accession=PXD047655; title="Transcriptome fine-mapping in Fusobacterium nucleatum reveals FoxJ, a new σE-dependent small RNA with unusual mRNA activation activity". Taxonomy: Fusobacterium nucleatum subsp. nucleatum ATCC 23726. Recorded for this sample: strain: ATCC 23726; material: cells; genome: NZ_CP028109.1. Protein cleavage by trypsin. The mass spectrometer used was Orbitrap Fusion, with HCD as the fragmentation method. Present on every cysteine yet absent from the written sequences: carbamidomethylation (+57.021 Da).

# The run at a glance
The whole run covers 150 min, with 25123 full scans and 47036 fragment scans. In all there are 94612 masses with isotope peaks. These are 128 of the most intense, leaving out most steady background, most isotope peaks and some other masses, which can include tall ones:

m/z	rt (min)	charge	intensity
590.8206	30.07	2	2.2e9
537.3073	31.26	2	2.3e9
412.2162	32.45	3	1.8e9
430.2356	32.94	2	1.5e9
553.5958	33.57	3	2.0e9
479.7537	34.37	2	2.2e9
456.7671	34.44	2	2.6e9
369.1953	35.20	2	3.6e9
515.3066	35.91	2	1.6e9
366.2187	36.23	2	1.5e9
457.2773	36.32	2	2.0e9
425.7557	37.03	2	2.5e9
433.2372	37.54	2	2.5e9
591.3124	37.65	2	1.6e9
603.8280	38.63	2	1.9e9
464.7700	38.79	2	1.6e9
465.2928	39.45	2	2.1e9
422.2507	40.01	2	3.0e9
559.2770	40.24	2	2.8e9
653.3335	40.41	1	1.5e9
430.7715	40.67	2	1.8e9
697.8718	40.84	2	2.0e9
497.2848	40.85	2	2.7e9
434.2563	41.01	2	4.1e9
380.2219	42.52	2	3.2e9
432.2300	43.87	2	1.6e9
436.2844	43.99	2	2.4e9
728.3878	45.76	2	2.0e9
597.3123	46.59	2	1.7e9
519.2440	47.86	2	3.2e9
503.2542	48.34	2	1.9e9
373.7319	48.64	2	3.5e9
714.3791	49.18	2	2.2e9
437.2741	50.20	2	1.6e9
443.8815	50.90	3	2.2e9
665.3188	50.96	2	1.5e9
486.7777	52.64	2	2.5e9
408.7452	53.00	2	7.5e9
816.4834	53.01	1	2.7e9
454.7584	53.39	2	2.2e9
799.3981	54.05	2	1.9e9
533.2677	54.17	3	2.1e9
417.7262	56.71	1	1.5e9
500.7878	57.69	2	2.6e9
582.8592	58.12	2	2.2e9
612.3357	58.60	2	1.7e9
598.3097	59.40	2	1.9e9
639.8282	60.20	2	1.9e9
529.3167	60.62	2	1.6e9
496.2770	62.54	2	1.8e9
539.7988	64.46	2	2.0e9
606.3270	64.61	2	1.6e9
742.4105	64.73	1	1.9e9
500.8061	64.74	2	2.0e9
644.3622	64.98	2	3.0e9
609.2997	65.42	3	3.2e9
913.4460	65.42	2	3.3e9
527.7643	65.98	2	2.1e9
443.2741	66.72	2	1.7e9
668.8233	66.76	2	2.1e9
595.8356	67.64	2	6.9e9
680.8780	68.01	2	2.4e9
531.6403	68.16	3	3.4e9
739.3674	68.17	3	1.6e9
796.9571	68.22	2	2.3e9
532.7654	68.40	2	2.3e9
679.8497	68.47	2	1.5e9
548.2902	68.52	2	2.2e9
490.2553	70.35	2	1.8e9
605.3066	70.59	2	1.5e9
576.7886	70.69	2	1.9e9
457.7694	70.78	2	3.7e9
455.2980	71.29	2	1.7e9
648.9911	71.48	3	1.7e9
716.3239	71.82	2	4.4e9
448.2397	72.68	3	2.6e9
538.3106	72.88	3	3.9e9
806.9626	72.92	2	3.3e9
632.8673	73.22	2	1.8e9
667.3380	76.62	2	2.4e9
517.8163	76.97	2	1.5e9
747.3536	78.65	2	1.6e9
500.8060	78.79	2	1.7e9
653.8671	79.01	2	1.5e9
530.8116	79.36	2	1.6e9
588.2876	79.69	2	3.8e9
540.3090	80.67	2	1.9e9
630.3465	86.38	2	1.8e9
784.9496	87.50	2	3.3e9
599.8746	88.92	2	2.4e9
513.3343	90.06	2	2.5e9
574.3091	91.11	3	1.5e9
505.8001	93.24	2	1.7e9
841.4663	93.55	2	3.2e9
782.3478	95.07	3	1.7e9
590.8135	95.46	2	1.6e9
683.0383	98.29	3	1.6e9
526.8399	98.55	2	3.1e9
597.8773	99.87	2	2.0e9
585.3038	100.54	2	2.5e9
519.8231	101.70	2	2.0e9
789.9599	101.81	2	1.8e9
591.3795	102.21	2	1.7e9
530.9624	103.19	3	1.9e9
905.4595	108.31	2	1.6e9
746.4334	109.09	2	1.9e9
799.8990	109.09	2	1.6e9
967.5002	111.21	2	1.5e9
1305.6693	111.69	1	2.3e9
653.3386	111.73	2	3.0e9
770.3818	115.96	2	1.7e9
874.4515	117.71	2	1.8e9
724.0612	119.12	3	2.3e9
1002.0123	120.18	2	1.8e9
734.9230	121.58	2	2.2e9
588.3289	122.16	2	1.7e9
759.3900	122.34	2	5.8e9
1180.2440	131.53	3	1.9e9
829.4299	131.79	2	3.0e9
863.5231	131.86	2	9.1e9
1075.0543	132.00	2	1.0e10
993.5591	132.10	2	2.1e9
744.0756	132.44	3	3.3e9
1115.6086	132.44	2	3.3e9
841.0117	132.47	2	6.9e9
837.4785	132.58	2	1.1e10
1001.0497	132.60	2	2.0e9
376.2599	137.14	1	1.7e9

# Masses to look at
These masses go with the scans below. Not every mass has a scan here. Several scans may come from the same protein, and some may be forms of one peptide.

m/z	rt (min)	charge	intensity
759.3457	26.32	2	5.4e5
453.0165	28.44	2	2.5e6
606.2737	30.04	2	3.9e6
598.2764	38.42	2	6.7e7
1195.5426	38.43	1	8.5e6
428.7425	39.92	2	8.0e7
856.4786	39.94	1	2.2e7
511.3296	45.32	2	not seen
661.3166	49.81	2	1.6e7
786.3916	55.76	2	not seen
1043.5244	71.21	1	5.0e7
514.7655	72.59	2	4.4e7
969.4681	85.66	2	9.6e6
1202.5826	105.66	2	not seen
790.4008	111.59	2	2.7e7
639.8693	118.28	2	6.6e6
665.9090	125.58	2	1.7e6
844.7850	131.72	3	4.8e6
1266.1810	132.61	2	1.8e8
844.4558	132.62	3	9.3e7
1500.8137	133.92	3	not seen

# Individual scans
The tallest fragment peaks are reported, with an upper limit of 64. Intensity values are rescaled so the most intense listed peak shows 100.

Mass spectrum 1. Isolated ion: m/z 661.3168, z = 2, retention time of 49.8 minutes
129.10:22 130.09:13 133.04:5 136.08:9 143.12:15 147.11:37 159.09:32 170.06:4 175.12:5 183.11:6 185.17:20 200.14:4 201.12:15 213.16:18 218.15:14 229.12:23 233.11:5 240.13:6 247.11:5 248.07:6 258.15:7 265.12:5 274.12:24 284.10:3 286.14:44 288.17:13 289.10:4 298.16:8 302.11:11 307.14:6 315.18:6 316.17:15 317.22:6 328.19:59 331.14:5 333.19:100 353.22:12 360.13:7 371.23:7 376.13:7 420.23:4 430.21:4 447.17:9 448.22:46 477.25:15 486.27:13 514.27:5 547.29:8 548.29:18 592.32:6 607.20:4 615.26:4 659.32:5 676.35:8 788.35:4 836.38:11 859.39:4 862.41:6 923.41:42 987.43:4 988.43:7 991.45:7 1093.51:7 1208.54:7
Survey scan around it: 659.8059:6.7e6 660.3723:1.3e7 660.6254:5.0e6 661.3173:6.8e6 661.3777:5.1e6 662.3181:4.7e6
ID: IDGISCQACVAK (firm)
Ion assignments:
* 129.10 = y1-H2O
* 130.09 = y1-NH3
* 133.04 = imm. C(cam)
* 147.11 = y1
* 200.14 = y2-H2O
* 201.12 = a2
* 218.15 = y2
* 229.12 = b2
* 258.15 = a3
* 286.14 = b3
* 317.22 = y3
* 331.14 = ACV internal
* 360.13 = CQA internal
* 376.13 = SCQ internal
* 447.17 = SCQA internal
* 477.25 = y4
* 548.29 = y5
* 659.32 = y6-NH3
* 676.35 = y6
* 836.38 = y7
* 923.41 = y8
* 1093.51 = y10
* 1208.54 = y11

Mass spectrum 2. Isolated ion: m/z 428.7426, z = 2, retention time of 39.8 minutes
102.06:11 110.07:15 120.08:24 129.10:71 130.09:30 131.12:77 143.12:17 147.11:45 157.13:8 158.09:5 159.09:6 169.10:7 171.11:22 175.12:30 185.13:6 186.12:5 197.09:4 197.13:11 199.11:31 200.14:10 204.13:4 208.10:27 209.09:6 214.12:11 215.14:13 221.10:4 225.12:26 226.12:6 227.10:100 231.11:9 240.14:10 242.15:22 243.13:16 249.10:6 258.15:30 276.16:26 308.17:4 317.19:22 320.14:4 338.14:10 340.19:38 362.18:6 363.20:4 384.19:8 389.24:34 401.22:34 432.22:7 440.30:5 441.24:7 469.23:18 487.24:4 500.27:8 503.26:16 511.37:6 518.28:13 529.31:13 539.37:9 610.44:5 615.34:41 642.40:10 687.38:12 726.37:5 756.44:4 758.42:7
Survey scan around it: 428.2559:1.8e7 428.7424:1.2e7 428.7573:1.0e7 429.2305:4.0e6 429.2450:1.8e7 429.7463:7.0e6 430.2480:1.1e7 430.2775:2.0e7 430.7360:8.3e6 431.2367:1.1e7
ID: LQPELEK (firm)
Ion assignments:
* 102.06 = imm. E
* 129.10 = y1-H2O
* 130.09 = y1-NH3
* 147.11 = y1
* 225.12 = b2-NH3
* 242.15 = b2
* 258.15 = y2-H2O
* 276.16 = y2
* 308.17 = y5++
* 340.19 = PEL internal
* 363.20 = y6-H2O++
* 389.24 = y3
* 469.23 = PELE internal
* 500.27 = y4-H2O
* 518.28 = y4
* 615.34 = y5
* 726.37 = y6-NH3

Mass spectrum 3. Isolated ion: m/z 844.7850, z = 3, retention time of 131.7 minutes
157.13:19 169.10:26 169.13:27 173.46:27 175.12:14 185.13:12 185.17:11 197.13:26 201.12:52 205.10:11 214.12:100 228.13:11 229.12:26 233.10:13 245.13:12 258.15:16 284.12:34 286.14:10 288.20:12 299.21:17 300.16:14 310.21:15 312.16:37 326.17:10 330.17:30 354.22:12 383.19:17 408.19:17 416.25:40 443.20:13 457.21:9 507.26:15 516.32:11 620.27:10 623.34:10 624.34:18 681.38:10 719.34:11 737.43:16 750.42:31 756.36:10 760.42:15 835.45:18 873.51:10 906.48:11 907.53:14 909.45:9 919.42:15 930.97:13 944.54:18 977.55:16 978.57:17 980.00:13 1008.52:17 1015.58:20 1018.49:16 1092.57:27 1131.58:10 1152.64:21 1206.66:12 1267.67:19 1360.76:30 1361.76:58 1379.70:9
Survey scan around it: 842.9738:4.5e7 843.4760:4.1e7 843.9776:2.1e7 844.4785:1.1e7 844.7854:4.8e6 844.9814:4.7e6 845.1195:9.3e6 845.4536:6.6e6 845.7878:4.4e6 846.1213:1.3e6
ID: LADPDPFYVLPVLN[+0.9840]GAVSFLQQK (good)
Ion assignments:
* 157.13 = a2
* 185.13 = b2
* 258.15 = y2-NH3
* 300.16 = b3
* 516.32 = y4
* 750.42 = y6
* 756.36 = b7
* 919.42 = b8
* 977.55 = y9
* 1018.49 = b9
* 1092.57 = y10
* 1131.58 = b10

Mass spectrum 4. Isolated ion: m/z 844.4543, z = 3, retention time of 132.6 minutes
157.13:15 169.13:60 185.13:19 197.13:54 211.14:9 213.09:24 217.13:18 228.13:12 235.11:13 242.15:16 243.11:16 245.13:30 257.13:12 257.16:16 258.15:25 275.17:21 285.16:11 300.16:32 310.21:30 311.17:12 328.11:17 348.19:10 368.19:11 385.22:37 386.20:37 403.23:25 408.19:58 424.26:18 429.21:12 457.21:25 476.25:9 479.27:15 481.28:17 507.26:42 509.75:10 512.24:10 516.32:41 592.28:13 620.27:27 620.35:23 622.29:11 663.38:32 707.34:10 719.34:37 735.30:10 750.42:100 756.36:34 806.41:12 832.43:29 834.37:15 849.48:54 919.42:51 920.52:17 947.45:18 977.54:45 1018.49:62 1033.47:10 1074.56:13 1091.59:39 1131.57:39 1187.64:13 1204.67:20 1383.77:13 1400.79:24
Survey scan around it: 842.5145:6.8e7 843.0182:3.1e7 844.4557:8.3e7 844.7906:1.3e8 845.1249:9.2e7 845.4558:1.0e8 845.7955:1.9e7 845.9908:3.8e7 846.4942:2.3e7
Compared with scan 3, this peptide measures about 0.99 Da lighter. Shared peaks include scan 3's b3, b7, b8, b9, b10, y4, y6 and y9. Shifted by that mass: scan 3's y10 to 1091.59.
ID: LADPDPFYVLPVLNGAVSFLQQK (firm)
Ion assignments:
* 157.13 = a2
* 169.13 = PV-CO internal
* 185.13 = b2
* 197.13 = PV internal
* 211.14 = LP internal
* 213.09 = DP internal
* 217.13 = PF-CO internal
* 228.13 = LN internal
* 235.11 = SF internal
* 242.15 = LQ internal
* 243.11 = NGA internal
* 245.13 = PF internal
* 257.13 = QQ internal
* 257.16 = y2-H2O
* 258.15 = y2-NH3
* 275.17 = y2
* 285.16 = LNG internal
* 300.16 = b3
* 310.21 = VLP internal
* 328.11 = DPD internal
* 348.19 = SFL internal
* 385.22 = y3-H2O
* 386.20 = y3-NH3
* 403.23 = y3
* 408.19 = PFY internal
* 424.26 = PVLN internal
* 457.21 = PDPF internal
* 476.25 = SFLQ internal
* 481.28 = PVLNG internal
* 507.26 = PFYV internal
* 512.24 = b5
* 516.32 = y4
* 620.27 = PDPFY internal
* 620.35 = PFYVL internal
* 663.38 = y5
* 719.34 = PDPFYV internal
* 750.42 = y6
* 756.36 = b7
* 849.48 = y7
* 919.42 = b8
* 920.52 = y8
* 977.54 = y9
* 1018.49 = b9
* 1074.56 = y10-NH3
* 1091.59 = y10
* 1131.57 = b10
* 1187.64 = y11-NH3
* 1204.67 = y11
* 1383.77 = y13-NH3
* 1400.79 = y13

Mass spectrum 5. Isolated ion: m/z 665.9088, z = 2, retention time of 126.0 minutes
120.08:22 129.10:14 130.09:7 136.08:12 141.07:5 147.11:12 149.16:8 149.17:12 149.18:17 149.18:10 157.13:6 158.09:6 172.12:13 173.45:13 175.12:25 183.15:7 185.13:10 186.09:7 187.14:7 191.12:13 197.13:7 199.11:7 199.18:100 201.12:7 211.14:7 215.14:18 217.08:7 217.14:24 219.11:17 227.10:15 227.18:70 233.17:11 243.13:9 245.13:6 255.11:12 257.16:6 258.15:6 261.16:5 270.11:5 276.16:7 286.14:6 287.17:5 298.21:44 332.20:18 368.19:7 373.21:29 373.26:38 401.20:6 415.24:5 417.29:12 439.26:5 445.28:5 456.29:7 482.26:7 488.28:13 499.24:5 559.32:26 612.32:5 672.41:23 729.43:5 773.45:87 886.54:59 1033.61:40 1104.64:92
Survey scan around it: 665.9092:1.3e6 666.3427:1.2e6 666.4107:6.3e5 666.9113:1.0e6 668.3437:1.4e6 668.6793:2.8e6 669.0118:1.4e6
ID: LIAFITLADVVR (firm)
Ion assignments:
* 120.08 = imm. F
* 157.13 = IA-CO internal
* 158.09 = y1-NH3
* 175.12 = y1
* 185.13 = IA internal
* 187.14 = IT-CO internal
* 191.12 = AF-CO internal
* 197.13 = IT-H2O internal
* 199.18 = a2
* 215.14 = IT internal
* 219.11 = AF internal
* 227.18 = b2
* 233.17 = FI-CO internal
* 257.16 = y2-NH3
* 261.16 = FI internal
* 286.14 = ADV internal
* 298.21 = b3
* 332.20 = IAF internal
* 373.26 = y3
* 401.20 = TLAD internal
* 417.29 = a4
* 445.28 = b4
* 488.28 = y4
* 559.32 = y5
* 672.41 = y6
* 773.45 = y7
* 886.54 = y8
* 1033.61 = y9
* 1104.64 = y10

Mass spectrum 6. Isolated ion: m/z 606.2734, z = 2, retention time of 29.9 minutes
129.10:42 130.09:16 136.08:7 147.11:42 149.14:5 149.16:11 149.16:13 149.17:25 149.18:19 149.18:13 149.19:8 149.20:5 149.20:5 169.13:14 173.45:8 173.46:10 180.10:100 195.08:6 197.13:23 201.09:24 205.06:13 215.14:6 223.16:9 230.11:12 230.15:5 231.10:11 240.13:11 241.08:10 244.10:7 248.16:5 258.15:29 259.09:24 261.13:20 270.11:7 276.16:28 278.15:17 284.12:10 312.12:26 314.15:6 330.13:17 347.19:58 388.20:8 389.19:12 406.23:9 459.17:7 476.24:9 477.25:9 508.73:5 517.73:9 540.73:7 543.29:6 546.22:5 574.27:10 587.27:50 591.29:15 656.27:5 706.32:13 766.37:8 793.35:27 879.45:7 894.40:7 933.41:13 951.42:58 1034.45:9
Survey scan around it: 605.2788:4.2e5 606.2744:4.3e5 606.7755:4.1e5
ID: LM[+15.9949]GTSDNAQMK (firm)
Ion assignments:
* 129.10 = y1-H2O
* 130.09 = y1-NH3
* 147.11 = y1
* 197.13 = b2-CH4SO
* 261.13 = b2
* 278.15 = y2
* 314.15 = NAQ internal
* 388.20 = y3-H2O
* 389.19 = y3-NH3
* 477.25 = y4
* 540.73 = y10-H2O++
* 574.27 = y5-NH3
* 591.29 = y5
* 706.32 = y6
* 793.35 = y7
* 894.40 = y8
* 933.41 = y9-H2O
* 951.42 = y9
* 1034.45 = y10-CH4SO

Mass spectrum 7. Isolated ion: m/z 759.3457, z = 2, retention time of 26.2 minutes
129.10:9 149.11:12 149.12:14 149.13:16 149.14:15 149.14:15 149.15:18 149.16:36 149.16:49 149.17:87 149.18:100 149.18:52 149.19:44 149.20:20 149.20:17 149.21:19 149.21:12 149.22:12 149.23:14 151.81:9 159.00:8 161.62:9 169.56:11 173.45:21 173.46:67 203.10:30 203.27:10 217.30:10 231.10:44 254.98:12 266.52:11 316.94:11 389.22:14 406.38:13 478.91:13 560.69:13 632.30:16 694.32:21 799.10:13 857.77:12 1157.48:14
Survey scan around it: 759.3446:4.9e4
ID: TEIGNNQENENQK (good)
Ion assignments:
* 129.10 = y1-H2O
* 203.10 = a2
* 231.10 = b2
* 389.22 = y3
* 632.30 = y5
* 1157.48 = y10-NH3

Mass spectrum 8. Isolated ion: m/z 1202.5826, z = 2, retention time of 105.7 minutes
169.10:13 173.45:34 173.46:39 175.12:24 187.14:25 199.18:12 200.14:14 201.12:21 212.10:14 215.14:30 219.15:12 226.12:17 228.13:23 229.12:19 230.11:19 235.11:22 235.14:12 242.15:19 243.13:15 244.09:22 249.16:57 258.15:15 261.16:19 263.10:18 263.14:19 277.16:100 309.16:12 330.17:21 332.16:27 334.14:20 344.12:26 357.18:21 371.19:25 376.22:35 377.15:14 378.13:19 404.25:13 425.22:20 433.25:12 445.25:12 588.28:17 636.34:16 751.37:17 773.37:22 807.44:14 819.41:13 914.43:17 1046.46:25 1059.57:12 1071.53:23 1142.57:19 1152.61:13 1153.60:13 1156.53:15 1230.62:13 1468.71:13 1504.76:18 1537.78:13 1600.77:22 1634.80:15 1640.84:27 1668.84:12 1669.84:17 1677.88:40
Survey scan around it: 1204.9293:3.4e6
ID: unknown

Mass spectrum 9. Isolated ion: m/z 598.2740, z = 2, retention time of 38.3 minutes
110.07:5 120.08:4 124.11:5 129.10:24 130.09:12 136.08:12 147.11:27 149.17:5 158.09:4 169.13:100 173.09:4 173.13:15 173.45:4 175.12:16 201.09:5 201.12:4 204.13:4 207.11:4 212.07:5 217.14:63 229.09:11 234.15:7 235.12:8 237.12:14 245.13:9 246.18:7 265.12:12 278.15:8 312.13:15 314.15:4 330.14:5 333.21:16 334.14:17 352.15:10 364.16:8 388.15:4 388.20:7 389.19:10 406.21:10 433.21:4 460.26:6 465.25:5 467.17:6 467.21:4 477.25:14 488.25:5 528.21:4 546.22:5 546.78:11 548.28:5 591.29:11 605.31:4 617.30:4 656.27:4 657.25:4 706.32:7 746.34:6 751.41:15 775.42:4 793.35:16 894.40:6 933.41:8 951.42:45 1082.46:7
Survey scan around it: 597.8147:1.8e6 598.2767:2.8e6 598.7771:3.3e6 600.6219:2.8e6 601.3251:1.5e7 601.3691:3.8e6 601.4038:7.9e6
Against scan 6, this peptide measures about 16.00 Da lighter. The peaks in common include scan 6's y1, y2, y4, y5, y6, y7, y8 and y9. Shifted by that mass: that scan's b2 to 245.13.
ID: LMGTSDNAQMK (firm)
Ion assignments:
* 129.10 = y1-H2O
* 130.09 = y1-NH3
* 147.11 = y1
* 217.14 = a2
* 245.13 = b2
* 278.15 = y2
* 314.15 = NAQ internal
* 388.15 = SDNA internal
* 388.20 = y3-H2O
* 389.19 = y3-NH3
* 406.21 = y3
* 467.21 = y9-H2O++
* 477.25 = y4
* 591.29 = y5
* 706.32 = y6
* 793.35 = y7
* 894.40 = y8
* 933.41 = y9-H2O
* 951.42 = y9
* 1082.46 = y10

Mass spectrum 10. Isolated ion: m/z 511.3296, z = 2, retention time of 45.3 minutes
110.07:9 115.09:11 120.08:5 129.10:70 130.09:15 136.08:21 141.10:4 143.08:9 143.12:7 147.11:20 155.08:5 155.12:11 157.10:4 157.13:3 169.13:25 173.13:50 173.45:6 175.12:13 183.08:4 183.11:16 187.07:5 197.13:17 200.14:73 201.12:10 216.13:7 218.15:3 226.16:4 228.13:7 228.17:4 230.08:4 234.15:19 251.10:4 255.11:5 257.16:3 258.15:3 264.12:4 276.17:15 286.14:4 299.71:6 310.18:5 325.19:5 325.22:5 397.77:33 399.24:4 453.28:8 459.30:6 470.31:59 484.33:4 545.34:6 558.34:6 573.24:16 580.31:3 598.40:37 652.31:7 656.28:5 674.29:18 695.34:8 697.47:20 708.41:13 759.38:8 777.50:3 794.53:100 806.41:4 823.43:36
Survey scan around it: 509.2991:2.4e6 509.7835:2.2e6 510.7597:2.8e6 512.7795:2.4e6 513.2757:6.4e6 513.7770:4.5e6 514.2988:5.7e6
ID: NLPVKPVVR (good)
Ion assignments:
* 175.12 = y1
* 200.14 = a2
* 228.13 = b2
* 257.16 = y2-NH3
* 299.71 = y5++
* 325.19 = b3
* 325.22 = PVK internal
* 397.77 = y7++
* 453.28 = y4-NH3
* 470.31 = y4
* 598.40 = y5
* 697.47 = y6
* 777.50 = y7-NH3
* 794.53 = y7

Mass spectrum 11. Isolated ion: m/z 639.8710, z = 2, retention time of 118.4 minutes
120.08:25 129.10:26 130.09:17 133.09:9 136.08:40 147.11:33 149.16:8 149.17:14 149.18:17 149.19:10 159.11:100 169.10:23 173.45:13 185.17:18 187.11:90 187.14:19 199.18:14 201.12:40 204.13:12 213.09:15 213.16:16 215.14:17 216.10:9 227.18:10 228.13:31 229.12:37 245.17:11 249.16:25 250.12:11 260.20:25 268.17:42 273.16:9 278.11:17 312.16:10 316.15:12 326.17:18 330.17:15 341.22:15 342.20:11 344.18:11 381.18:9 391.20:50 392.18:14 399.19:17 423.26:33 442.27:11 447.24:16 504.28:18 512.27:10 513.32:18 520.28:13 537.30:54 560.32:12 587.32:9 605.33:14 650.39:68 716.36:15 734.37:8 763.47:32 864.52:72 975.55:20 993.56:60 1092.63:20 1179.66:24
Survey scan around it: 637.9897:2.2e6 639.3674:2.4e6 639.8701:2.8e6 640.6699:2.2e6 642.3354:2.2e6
ID: VSVETILNYIK (firm)
Ion assignments:
* 129.10 = y1-H2O
* 130.09 = y1-NH3
* 136.08 = imm. Y
* 147.11 = y1
* 159.11 = a2
* 169.10 = b2-H2O
* 187.11 = b2
* 187.14 = TI-CO internal
* 199.18 = IL-CO internal
* 201.12 = VE-CO internal
* 215.14 = TI internal
* 227.18 = IL internal
* 228.13 = LN internal
* 229.12 = VE internal
* 250.12 = NY-CO internal
* 260.20 = y2
* 268.17 = b3-H2O
* 278.11 = NY internal
* 312.16 = VET-H2O internal
* 316.15 = SVE internal
* 326.17 = ETI-H2O internal
* 330.17 = VET internal
* 341.22 = ILN internal
* 344.18 = ETI internal
* 391.20 = LNY internal
* 423.26 = y3
* 442.27 = TILN internal
* 504.28 = ILNY internal
* 520.28 = y4-NH3
* 537.30 = y4
* 650.39 = y5
* 763.47 = y6
* 864.52 = y7
* 975.55 = y8-H2O
* 993.56 = y8
* 1092.63 = y9
* 1179.66 = y10

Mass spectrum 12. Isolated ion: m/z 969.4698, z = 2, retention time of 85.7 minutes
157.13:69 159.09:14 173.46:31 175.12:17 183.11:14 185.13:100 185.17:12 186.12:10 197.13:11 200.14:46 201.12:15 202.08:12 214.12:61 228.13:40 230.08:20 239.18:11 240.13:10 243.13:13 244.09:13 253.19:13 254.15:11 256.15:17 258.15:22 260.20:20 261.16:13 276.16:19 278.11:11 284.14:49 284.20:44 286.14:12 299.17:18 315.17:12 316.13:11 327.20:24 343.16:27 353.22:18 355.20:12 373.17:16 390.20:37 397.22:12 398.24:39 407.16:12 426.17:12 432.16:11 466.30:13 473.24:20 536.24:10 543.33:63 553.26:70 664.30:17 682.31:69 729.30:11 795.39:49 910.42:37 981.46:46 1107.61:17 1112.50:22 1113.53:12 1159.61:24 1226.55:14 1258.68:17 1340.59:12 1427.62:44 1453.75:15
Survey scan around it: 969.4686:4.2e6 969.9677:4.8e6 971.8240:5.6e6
ID: ALVNISNNMADIEYNEK (firm)
Ion assignments:
* 157.13 = a2
* 183.11 = IS-H2O internal
* 185.13 = b2
* 186.12 = VN-CO internal
* 200.14 = NI-CO internal
* 201.12 = IS internal
* 202.08 = SN internal
* 214.12 = VN internal
* 228.13 = NI internal
* 243.13 = IE internal
* 244.09 = NE internal
* 258.15 = y2-H2O
* 276.16 = y2
* 278.11 = YN internal
* 284.20 = b3
* 315.17 = NIS internal
* 316.13 = SNN internal
* 327.20 = LVN internal
* 373.17 = y3-NH3
* 390.20 = y3
* 398.24 = b4
* 407.16 = EYN internal
* 432.16 = NMAD internal
* 536.24 = y4-NH3
* 553.26 = y4
* 664.30 = y5-H2O
* 682.31 = y5
* 795.39 = y6
* 910.42 = y7
* 981.46 = y8
* 1112.50 = y9
* 1226.55 = y10
* 1340.59 = y11
* 1427.62 = y12

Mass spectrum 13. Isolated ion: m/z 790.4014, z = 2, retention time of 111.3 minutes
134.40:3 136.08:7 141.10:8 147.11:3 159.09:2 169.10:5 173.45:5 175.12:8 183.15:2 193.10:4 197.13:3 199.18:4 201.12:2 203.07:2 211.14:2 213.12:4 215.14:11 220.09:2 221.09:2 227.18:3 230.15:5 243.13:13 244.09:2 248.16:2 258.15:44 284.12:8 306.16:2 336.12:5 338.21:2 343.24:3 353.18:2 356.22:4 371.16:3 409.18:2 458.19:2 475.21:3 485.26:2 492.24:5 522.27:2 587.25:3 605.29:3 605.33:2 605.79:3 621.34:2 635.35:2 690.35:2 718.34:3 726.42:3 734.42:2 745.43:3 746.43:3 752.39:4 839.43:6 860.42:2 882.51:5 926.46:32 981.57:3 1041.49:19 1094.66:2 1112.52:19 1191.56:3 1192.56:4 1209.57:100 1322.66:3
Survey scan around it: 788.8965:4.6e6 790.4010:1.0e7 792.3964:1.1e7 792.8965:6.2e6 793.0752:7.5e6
ID: SGIIPADSSFLWMR (firm)
Ion assignments:
* 141.10 = PA-CO internal
* 159.09 = imm. W
* 169.10 = PA internal
* 175.12 = y1
* 183.15 = IP-CO internal
* 199.18 = II-CO internal
* 203.07 = DS internal
* 211.14 = IP internal
* 227.18 = II internal
* 230.15 = a3
* 258.15 = b3
* 284.12 = PAD internal
* 306.16 = y2
* 371.16 = PADS internal
* 458.19 = PADSS internal
* 475.21 = y3-NH3
* 492.24 = y3
* 605.29 = y10++
* 605.33 = y4
* 605.79 = y10++ 13C
* 752.39 = y5
* 839.43 = y6
* 926.46 = y7
* 1041.49 = y8
* 1112.52 = y9
* 1191.56 = y10-H2O
* 1192.56 = y10-NH3
* 1209.57 = y10
* 1322.66 = y11

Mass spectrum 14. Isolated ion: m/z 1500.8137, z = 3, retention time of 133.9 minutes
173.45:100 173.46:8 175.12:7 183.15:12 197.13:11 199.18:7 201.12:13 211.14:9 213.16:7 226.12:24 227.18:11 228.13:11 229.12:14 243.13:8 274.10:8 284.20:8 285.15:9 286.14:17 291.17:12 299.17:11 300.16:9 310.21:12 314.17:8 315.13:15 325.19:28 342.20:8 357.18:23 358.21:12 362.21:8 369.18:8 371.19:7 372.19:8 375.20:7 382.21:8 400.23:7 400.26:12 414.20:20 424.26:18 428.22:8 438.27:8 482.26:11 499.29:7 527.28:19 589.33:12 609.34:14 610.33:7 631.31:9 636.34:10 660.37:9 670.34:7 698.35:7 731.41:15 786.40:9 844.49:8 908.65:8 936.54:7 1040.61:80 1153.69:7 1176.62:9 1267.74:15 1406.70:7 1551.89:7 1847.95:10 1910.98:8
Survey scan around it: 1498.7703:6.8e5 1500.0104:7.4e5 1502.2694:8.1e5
ID: unidentified

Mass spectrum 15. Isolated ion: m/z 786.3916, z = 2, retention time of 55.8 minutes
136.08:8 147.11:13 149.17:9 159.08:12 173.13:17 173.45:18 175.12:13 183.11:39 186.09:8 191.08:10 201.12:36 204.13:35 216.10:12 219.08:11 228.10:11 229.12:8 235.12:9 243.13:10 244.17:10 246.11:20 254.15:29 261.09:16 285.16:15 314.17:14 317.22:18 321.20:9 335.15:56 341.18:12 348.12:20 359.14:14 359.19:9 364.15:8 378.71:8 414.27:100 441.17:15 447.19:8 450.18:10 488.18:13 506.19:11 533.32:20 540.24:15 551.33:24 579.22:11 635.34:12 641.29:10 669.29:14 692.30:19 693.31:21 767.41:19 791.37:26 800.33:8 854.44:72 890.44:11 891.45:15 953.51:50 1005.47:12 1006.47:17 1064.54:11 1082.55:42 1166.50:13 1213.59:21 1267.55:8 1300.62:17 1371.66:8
ID: ISASMEVSSEHPLGK (firm)
Ion assignments:
* 147.11 = y1
* 159.08 = SA internal
* 173.13 = a2
* 183.11 = b2-H2O
* 191.08 = SM-CO internal
* 201.12 = b2
* 204.13 = y2
* 219.08 = SM internal
* 228.10 = SAS-H2O internal
* 229.12 = EV internal
* 235.12 = HP internal
* 244.17 = a3
* 246.11 = SAS internal
* 254.15 = b3-H2O
* 261.09 = ME internal
* 317.22 = y3
* 341.18 = b4-H2O
* 348.12 = SME internal
* 359.19 = b4
* 414.27 = y4
* 441.17 = SSEH internal
* 447.19 = SMEV internal
* 551.33 = y5
* 767.41 = y7
* 854.44 = y8
* 953.51 = y9
* 1064.54 = y10-H2O
* 1082.55 = y10
* 1213.59 = y11
* 1300.62 = y12
* 1371.66 = y13

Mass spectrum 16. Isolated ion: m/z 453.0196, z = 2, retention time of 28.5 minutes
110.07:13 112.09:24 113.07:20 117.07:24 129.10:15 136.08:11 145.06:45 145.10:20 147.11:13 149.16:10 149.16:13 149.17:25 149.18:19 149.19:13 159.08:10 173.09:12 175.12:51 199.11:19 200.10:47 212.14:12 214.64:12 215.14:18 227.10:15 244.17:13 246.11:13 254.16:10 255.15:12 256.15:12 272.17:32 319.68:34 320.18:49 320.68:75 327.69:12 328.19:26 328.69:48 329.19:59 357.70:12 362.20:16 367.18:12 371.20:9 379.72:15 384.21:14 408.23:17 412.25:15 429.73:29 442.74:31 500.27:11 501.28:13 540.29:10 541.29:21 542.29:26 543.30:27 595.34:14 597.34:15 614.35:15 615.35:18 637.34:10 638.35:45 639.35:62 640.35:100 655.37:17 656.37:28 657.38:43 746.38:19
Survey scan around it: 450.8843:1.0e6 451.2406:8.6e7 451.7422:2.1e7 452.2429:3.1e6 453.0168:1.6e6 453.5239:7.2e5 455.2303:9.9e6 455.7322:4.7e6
ID: not identified

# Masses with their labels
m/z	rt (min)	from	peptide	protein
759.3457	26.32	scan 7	TEIGNNQENENQK	Copper-exporting ATPase (D5RB11)
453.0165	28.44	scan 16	unlabelled	-
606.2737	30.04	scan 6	LM[+15.9949]GTSDNAQMK	yidC
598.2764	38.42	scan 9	LMGTSDNAQMK	yidC
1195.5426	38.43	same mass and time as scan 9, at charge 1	LMGTSDNAQMK	yidC
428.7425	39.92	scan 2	LQPELEK	yidC
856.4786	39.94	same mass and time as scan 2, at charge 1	LQPELEK	yidC
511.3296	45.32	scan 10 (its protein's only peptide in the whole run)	NLPVKPVVR	Uncharacterized protein (D5RAZ5) (rests on one peptide)
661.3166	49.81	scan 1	IDGISCQACVAK	Copper-exporting ATPase (D5RB11)
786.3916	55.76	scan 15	ISASMEVSSEHPLGK	Copper-exporting ATPase (D5RB11)
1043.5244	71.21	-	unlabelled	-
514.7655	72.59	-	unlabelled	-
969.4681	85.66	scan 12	ALVNISNNMADIEYNEK	Copper-exporting ATPase (D5RB11)
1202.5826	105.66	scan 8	unlabelled	-
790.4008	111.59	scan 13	SGIIPADSSFLWMR	yidC
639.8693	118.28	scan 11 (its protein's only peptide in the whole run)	VSVETILNYIK	ATPase (D5RAV5) (rests on one peptide)
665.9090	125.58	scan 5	LIAFITLADVVR	Copper-exporting ATPase (D5RB11)
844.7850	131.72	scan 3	LADPDPFYVLPVLN[+0.9840]GAVSFLQQK	yidC
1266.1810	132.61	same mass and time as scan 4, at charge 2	LADPDPFYVLPVLNGAVSFLQQK	yidC
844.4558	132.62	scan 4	LADPDPFYVLPVLNGAVSFLQQK	yidC
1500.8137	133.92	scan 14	unlabelled	-

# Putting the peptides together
- Scans 1, 5, 7, 12 and 15: 5 peptides of Copper-exporting ATPase (HMPREF0397_0396, D5RB11). These scans cover residues 9-21, 26-37, 51-67, 489-503 and 579-590 of its 769 residues.
- Scans 2, 3, 4, 6, 9 and 13: 4 peptides of Membrane protein insertase YidC (yidC, Q8RHA4). These scans cover residues 58-64 and 114-161 of its 205 residues.